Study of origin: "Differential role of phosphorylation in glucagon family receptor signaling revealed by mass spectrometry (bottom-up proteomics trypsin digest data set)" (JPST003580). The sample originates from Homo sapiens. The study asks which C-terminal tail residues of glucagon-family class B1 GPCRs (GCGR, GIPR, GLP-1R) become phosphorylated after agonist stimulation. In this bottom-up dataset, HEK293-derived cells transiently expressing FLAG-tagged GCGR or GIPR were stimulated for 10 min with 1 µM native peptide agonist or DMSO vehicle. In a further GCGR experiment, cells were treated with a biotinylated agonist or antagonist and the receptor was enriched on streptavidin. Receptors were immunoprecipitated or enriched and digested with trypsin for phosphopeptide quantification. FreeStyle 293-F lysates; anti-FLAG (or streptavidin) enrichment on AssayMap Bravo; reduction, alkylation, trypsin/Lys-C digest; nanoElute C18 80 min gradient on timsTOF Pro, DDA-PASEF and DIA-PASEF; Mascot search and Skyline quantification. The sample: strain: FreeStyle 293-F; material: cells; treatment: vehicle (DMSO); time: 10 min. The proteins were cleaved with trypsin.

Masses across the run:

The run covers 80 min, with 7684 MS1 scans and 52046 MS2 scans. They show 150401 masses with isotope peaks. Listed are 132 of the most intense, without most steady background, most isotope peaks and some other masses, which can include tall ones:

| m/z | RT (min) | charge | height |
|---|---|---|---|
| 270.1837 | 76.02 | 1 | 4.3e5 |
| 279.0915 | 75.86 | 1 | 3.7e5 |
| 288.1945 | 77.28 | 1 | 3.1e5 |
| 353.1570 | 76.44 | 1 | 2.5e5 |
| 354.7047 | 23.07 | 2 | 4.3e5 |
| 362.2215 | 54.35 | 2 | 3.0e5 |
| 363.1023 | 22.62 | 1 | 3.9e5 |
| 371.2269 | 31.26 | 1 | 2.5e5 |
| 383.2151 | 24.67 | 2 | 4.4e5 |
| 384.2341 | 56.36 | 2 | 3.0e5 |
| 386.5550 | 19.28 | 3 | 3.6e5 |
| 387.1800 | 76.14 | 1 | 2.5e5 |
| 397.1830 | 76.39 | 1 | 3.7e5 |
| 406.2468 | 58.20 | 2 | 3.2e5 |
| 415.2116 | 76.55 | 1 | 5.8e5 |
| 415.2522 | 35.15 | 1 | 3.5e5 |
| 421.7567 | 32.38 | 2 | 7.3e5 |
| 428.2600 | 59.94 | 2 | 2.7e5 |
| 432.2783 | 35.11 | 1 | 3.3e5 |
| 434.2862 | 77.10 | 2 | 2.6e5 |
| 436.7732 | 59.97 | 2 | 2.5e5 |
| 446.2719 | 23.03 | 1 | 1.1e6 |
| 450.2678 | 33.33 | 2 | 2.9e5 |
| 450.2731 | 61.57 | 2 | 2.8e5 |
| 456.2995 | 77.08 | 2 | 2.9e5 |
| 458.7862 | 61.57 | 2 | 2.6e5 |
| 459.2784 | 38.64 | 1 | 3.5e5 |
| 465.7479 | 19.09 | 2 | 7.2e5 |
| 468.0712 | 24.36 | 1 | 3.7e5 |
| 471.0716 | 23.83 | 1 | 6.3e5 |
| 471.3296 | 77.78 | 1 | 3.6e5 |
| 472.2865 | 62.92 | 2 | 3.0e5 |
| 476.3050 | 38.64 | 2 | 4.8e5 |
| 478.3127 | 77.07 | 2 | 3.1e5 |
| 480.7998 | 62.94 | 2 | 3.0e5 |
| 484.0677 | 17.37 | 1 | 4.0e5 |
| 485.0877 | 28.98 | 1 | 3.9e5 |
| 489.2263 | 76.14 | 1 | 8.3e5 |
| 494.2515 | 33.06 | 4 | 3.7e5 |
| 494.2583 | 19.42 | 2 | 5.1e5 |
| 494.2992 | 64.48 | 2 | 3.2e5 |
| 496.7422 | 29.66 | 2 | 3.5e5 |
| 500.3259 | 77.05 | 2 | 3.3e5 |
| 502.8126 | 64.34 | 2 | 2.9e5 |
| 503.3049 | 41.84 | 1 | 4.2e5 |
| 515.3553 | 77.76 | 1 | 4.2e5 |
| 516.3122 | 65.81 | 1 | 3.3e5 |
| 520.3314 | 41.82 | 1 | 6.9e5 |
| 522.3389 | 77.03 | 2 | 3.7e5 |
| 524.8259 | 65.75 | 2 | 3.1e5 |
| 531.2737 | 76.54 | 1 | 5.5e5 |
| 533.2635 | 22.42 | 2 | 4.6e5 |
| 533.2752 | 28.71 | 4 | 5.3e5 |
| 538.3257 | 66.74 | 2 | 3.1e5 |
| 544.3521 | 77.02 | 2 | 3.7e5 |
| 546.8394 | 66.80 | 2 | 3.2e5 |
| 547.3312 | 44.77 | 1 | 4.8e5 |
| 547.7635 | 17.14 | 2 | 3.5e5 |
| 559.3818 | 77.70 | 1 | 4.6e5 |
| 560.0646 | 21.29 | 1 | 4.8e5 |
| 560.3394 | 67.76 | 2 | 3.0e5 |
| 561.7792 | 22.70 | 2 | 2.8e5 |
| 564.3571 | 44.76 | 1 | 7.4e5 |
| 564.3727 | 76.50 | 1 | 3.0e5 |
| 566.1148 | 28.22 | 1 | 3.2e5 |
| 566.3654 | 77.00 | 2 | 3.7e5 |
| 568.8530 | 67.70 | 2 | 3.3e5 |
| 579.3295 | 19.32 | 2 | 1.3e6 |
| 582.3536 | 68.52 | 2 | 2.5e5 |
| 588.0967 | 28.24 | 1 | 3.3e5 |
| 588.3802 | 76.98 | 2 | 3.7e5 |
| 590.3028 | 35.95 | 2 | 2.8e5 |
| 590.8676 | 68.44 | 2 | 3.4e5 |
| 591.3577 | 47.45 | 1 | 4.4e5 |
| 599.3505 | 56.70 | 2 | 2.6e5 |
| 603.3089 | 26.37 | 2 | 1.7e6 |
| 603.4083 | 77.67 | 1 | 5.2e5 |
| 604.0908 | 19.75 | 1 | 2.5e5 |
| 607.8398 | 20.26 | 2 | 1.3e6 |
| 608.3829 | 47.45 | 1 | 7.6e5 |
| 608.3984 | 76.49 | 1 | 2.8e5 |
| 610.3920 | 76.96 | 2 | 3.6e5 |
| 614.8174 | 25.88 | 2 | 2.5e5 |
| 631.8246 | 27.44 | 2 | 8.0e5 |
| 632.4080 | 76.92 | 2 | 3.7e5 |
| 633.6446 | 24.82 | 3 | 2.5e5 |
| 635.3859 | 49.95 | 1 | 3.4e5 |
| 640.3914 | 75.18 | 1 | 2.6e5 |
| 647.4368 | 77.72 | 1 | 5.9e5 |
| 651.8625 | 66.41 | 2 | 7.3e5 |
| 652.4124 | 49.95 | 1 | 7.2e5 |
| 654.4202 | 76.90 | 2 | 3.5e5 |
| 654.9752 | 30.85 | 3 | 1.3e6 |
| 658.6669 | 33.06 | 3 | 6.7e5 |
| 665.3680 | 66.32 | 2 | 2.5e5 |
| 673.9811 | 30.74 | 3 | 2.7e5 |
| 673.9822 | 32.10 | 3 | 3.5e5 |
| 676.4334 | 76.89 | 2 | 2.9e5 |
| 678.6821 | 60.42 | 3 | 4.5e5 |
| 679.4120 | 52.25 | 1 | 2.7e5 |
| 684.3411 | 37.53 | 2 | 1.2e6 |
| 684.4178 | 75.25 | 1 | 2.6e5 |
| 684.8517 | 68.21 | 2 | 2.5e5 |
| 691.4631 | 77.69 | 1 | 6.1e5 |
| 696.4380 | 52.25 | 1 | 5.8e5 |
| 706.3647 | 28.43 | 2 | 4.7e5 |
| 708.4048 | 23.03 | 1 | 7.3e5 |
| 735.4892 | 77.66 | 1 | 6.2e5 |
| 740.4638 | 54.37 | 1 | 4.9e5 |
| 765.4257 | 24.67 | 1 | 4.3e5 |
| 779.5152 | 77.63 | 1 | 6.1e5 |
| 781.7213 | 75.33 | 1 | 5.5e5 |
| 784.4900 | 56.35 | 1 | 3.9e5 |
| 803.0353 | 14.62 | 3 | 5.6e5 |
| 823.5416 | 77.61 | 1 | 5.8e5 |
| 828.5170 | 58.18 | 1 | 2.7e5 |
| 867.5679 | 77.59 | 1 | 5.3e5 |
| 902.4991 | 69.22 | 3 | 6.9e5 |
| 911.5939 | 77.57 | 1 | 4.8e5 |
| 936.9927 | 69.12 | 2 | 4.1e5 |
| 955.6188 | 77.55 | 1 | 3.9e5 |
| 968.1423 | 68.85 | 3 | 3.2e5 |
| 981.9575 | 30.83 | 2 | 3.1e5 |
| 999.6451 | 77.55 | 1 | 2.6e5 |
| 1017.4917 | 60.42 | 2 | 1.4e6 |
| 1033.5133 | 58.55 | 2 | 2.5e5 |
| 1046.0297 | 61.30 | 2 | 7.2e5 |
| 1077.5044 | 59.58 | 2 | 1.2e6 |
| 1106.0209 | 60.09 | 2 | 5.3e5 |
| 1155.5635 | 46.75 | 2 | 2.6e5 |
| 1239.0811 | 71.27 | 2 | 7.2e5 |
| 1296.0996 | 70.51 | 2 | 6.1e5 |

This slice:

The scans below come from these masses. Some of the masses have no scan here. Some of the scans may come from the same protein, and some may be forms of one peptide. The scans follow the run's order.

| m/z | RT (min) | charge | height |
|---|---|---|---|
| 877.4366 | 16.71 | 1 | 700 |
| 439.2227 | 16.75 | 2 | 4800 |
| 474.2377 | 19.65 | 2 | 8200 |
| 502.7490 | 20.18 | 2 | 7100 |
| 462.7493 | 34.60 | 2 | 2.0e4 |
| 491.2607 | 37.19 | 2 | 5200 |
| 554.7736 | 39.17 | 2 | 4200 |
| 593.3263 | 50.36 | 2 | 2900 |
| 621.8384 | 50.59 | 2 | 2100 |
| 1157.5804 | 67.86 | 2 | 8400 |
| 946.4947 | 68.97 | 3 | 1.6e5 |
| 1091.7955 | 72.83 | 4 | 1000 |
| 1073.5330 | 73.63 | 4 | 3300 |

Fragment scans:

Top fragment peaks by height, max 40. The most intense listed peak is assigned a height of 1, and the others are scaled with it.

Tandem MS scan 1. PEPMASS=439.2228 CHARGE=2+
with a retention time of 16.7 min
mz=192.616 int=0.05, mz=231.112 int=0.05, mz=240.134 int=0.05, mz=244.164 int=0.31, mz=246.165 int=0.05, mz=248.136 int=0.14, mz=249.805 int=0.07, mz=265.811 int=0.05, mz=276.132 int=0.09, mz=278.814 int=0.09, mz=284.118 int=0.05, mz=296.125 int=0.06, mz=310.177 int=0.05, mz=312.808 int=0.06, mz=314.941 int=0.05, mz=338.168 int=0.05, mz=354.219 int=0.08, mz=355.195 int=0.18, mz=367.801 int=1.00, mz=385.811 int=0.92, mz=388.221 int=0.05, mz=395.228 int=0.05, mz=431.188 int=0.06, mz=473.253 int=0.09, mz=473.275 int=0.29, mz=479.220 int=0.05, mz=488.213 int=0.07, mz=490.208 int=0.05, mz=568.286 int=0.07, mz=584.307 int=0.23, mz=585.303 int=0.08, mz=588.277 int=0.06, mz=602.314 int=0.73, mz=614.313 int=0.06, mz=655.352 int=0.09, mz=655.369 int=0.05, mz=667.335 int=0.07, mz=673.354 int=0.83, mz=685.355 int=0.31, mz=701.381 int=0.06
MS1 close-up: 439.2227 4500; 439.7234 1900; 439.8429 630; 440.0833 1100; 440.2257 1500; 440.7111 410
Peak assignments: 244.164 (y2+ +PK), 473.275 (y4+ +TQ), 602.314 (y5+ +E), 673.354 (y6+ +A), 276.132 (b2+ +[+57.0215]-FA), 355.195 (y3-NH3+), 584.307 (y5-H2O+), 655.352 (y6-H2O+), 488.213 (b4-H2O+), 248.136 (a2+)
Best hit: [+57.0215]-FAETQPK (probable, 85%)

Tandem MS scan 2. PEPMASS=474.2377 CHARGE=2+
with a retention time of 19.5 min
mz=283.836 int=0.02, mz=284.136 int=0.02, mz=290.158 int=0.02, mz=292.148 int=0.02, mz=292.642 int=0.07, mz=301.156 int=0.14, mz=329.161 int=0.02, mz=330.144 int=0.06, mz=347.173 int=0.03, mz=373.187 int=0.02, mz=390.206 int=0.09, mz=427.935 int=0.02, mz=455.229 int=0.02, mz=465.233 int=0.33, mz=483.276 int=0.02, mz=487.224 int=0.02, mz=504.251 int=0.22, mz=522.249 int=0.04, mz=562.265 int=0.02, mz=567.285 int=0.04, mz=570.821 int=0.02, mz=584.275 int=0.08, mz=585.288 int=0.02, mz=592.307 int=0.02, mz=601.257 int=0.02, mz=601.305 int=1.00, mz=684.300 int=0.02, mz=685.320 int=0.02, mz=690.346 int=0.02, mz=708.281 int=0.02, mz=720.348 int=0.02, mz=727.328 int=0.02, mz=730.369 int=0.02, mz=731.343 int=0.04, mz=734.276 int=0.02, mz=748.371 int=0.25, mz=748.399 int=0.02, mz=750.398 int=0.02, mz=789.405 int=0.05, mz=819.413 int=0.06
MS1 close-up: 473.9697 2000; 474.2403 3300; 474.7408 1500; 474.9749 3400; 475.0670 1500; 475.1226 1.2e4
Peak assignments: 390.206 (y3+ +TNR), 504.251 (y4+ +N), 601.305 (y5+ +P), 301.156 (y5++), 748.371 (y6+ +F), 819.413 (y7+ +A), 347.173 (b3+ +QAF), 373.187 (y3-NH3+), 487.224 (y4-NH3+), 584.275 (y5-NH3+), 292.148 (y5-H2O++), 292.642 (y5-NH3++), 730.369 (y6-H2O+), 731.343 (y6-NH3+), 329.161 (b3-H2O+), 330.144 (b3-NH3+), 465.233 (precursor-H2O++)
Best hit: QAFPNTNR (confident, 99%)

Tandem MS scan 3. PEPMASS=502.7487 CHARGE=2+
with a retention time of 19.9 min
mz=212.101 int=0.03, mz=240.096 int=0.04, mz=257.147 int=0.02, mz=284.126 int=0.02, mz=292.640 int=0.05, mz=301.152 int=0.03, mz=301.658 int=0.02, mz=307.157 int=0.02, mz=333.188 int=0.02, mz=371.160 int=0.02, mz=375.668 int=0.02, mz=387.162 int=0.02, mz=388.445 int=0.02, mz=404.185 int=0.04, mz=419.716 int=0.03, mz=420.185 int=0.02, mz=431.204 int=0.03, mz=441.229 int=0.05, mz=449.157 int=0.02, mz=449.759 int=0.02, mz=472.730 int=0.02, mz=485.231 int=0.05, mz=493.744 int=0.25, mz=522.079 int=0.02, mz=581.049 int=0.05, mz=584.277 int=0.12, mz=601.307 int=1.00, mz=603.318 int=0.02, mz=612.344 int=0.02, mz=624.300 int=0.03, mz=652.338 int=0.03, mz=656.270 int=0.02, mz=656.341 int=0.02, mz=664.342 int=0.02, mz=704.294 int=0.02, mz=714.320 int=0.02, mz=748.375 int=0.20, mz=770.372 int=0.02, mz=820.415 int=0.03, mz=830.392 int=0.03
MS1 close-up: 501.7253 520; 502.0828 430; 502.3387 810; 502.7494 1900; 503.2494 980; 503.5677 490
Peak assignments: none made
Best hit: unknown

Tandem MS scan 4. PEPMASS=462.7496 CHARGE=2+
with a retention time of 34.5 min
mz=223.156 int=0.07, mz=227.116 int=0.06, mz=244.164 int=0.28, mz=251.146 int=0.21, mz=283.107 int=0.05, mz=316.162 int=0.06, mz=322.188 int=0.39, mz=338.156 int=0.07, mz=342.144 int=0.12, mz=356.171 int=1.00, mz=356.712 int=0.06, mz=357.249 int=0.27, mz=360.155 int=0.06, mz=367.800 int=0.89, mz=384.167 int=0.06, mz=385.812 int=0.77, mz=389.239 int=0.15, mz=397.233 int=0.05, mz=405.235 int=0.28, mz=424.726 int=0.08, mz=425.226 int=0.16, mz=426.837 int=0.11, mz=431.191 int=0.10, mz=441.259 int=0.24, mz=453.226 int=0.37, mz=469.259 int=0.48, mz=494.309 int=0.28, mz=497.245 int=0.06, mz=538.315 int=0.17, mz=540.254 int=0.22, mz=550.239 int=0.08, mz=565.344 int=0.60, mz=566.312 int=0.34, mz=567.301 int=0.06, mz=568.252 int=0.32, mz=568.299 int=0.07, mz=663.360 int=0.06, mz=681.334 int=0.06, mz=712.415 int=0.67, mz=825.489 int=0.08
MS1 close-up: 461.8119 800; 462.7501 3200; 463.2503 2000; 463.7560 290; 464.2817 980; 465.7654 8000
Peak assignments: 244.164 (y2+ +PK), 357.249 (y3+ +L), 494.309 (y4+ +H), 565.344 (y5+ +A), 712.415 (y6+ +F), 356.712 (y6++), 405.235 (y7++ +P), 360.155 (b3+ +DPF), 431.191 (b4+ +A), 568.252 (b5+ +H), 681.334 (b6+ +L), 342.144 (b3-H2O+), 550.239 (b5-H2O+), 540.254 (a5+), 322.188 (int AHL), 356.171 (int FAH), 453.226 (int PFAH), 469.259 (int FAHL), 566.312 (int PFAHL), 663.360 (int PFAHLP)
Best hit: DPFAHLPK (confident, 99%)

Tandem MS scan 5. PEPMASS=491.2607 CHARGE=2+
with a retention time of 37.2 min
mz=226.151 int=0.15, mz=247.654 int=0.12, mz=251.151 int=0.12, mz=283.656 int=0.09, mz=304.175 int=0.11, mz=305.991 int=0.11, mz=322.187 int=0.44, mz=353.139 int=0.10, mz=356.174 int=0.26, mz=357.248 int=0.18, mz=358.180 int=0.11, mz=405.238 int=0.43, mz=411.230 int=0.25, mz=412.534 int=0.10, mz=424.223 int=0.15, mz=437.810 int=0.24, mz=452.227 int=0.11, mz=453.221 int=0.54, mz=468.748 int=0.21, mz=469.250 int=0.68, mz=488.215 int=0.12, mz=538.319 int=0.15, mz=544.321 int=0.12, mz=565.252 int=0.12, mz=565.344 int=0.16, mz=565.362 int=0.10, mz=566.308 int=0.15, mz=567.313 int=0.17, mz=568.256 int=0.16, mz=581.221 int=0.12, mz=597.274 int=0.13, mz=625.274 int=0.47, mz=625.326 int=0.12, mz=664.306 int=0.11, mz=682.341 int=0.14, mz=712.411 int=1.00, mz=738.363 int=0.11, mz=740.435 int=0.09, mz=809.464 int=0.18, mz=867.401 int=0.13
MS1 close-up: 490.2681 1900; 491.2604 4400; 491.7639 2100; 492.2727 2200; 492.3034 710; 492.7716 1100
Against scan 4, the neutral mass is about 57.02 Da heavier. The peaks in common include scan 4's y3+, y5+, y6+ and y7++. Shifted by that mass: scan 4's b4+ to 488.215, b5+ to 625.274, b6+ to 738.363.
Peak assignments: 357.248 (y3+ +LPK), 247.654 (y4++ +H), 565.344 (y5+ +A), 712.411 (y6+ +F), 809.464 (y7+ +P), 405.238 (y7++), 488.215 (b4+), 625.274 (b5+ +H), 738.363 (b6+ +L), 597.274 (a5+), 322.187 (int AHL), 356.174 (int FAH), 453.221 (int PFAH), 566.308 (int PFAHL)
Best hit: [+57.0215]-DPFAHLPK (probable, 85%)

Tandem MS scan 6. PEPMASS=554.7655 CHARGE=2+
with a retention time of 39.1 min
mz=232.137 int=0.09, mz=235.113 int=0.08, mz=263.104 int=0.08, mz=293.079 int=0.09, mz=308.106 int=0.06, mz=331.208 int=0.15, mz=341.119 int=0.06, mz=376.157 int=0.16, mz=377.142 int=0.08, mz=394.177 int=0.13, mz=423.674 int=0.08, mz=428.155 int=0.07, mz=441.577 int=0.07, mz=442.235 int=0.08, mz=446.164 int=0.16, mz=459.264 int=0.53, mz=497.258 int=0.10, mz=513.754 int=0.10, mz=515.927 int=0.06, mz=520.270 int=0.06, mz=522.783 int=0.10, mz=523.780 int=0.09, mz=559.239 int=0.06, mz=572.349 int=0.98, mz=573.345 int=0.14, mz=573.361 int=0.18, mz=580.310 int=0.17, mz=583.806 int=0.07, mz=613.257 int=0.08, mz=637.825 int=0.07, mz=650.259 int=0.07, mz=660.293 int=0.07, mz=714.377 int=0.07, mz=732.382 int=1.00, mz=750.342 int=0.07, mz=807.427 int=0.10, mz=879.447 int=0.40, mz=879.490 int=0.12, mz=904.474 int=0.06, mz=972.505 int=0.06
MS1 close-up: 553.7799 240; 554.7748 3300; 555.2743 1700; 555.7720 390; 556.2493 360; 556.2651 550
Peak assignments: 232.137 (y2+ +GR), 331.208 (y3+ +V), 459.264 (y4+ +Q), 572.349 (y5+ +I), 732.382 (y6+ +C[+57.0215]), 879.447 (y7+ +F), 377.142 (b3+ +[+57.0215]-GDF), 650.259 (b5+ +C[+57.0215]I), 442.235 (y4-NH3+), 263.104 (int DF), 308.106 (int FC[+57.0215])
Best hit: [+57.0215]-GDFC[+57.0215]IQVGR (likely, 70%)

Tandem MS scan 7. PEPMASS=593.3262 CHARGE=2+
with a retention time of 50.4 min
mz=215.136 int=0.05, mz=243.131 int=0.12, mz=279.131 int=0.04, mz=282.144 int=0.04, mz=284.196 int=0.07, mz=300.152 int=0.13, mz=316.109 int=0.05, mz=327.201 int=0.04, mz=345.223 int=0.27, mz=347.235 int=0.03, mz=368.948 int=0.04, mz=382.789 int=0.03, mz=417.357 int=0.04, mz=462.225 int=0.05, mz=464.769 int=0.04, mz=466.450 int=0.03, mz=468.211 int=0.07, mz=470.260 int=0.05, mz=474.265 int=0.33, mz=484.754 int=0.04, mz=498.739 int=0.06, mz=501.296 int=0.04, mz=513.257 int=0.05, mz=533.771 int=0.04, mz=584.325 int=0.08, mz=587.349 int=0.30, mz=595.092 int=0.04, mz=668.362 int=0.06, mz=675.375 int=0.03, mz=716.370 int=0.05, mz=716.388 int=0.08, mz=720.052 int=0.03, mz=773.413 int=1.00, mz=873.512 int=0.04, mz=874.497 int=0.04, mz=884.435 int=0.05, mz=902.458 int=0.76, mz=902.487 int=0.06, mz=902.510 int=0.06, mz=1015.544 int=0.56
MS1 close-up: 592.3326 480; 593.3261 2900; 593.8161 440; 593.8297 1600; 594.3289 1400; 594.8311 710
Peak assignments: 345.223 (y3+ +GIR), 474.265 (y4+ +E), 587.349 (y5+ +L), 716.388 (y6+ +E), 773.413 (y7+ +G), 902.458 (y8+ +E), 1015.544 (y9+ +L), 284.196 (b3+ +GIL), 470.260 (b5+ +EG), 584.325 (precursor-H2O++), 243.131 (int LE), 282.144 (int LEG-H2O), 300.152 (int LEG)
Best hit: GILEGELEGIR (confident, 99%)

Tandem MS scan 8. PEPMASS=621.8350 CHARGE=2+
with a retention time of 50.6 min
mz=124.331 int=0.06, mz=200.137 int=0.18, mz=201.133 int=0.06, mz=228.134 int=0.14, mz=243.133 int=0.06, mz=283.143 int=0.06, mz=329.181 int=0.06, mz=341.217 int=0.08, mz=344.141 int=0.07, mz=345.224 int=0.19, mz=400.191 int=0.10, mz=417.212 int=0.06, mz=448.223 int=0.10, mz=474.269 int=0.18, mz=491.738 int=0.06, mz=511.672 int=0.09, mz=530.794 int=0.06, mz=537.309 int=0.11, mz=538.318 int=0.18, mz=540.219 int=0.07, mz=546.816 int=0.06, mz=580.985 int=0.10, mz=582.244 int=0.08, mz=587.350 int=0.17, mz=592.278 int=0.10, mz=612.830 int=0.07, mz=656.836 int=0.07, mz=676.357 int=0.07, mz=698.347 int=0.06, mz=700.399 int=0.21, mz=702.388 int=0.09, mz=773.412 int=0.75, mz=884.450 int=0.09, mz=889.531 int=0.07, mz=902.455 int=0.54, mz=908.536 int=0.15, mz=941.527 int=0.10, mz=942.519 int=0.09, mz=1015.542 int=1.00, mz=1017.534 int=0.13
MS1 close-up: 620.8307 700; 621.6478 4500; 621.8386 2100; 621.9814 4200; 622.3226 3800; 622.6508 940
Against scan 7, the neutral mass is about 57.02 Da heavier. Recurring here: that scan's y3+, y4+, y5+, y7+, y8+ and y9+. Shifted by that mass: that scan's b3+ to 341.217.
Peak assignments: 345.224 (y3+ +GIR), 474.269 (y4+ +E), 587.350 (y5+ +L), 773.412 (y7+ +GE), 902.455 (y8+ +E), 1015.542 (y9+ +L), 228.134 (b2+ +[+57.0215]-GI), 341.217 (b3+ +L), 884.450 (y8-H2O+), 200.137 (a2+), 612.830 (precursor-H2O++), 243.133 (int LE)
Best hit: [+57.0215]-GILEGELEGIR (likely, 70%)

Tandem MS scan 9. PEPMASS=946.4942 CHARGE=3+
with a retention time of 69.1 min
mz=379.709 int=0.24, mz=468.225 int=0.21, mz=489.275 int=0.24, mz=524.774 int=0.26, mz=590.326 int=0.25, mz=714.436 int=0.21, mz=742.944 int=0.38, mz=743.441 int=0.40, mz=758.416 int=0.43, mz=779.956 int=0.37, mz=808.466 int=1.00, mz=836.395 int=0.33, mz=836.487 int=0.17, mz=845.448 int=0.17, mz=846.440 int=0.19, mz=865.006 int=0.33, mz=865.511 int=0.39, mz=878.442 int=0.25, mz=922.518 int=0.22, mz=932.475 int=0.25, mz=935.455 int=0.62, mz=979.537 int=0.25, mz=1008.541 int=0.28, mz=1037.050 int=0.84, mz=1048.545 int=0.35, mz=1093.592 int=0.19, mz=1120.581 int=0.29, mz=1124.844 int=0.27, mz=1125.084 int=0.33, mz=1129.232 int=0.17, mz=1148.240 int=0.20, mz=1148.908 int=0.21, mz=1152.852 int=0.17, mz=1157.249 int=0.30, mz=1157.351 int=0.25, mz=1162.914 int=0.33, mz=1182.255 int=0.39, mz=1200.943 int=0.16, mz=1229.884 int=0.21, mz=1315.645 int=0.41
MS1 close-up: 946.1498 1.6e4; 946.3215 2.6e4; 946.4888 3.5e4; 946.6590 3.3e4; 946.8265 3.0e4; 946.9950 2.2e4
Peak assignments: none made
Best hit: none found

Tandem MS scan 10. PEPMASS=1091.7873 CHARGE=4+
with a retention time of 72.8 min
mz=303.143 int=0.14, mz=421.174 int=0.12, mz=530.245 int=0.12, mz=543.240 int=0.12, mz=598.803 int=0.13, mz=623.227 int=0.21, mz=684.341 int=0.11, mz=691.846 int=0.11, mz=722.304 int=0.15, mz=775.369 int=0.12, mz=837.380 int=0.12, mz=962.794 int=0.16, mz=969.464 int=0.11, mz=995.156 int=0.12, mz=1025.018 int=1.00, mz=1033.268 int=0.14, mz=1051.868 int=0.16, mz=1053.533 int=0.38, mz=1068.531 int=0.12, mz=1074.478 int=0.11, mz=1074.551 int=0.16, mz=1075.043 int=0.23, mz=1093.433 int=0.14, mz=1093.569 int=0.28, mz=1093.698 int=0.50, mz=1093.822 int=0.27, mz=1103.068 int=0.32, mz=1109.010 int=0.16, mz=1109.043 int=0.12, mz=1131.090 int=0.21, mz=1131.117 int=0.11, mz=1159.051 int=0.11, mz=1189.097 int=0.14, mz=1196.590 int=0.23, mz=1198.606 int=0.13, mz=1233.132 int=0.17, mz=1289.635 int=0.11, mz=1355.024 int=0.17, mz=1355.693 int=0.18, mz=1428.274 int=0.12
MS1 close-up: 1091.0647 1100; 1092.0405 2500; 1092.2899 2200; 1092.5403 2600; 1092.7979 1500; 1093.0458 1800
Peak assignments: none made
Best hit: no confident match

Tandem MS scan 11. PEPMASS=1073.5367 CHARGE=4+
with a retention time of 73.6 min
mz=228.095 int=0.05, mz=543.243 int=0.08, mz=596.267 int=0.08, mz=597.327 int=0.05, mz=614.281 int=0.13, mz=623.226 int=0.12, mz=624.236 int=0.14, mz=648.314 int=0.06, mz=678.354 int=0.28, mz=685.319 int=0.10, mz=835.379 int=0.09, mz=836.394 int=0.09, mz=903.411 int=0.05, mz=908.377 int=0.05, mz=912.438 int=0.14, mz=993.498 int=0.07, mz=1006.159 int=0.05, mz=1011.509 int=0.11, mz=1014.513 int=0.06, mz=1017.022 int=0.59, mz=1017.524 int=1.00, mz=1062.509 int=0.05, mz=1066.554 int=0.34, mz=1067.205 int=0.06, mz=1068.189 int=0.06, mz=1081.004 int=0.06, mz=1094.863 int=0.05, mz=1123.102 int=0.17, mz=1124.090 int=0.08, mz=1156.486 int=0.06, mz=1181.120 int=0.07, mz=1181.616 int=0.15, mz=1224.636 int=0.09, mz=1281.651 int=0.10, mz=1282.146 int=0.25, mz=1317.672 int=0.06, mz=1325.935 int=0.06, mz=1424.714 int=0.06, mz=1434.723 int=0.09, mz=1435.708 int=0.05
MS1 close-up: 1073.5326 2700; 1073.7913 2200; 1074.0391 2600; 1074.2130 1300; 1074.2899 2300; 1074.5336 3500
Peak assignments: 1017.022 (y18++), 678.354 (y18+++), 1066.554 (y19++ +V), 1123.102 (y20++ +I), 1281.651 (y23++ +DSD), 543.243 (b6+), 614.281 (b7+ +A), 685.319 (b8+ +A), 912.438 (b10+ +QV), 1011.509 (b11+ +V), 1424.714 (b14+ +QWV), 228.095 (b3-H2O+), 596.267 (b7-H2O+), 993.498 (b11-H2O+), 1017.524 (y18++ isotope), 1282.146 (y23++ isotope)
Best hit: GSTPEAAAQVVQWVSFADSDIVPPASTWVFPTLGIMHHNK (probable, 90%)

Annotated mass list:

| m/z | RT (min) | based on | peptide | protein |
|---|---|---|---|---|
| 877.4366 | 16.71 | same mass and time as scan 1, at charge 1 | [+57.0215]-FAETQPK | EEF1G |
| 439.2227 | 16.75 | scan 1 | [+57.0215]-FAETQPK | EEF1G |
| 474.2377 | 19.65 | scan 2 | QAFPNTNR | EEF1G |
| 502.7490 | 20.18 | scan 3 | unassigned | - |
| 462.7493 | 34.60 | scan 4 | DPFAHLPK | EEF1G |
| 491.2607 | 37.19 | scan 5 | [+57.0215]-DPFAHLPK | EEF1G |
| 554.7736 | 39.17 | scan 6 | [+57.0215]-GDFC[+57.0215]IQVGR (uncertain) | NME2 (or a close relative), if the peptide is right |
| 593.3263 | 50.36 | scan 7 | GILEGELEGIR | GCAT |
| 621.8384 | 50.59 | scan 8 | [+57.0215]-GILEGELEGIR (uncertain) | GCAT, if the peptide is right |
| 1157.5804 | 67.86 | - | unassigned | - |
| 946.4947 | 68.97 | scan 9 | unassigned | - |
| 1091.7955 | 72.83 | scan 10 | unassigned | - |
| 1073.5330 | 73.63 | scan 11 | GSTPEAAAQVVQWVSFADSDIVPPASTWVFPTLGIMHHNK | EEF1G |

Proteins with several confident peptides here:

- Scans 1, 2, 4, 5 and 11: 4 peptides of Elongation factor 1-gamma (EEF1G, P26641). These scans cover residues 86-125, 182-189, 221-227 and 278-285 of its 437 residues.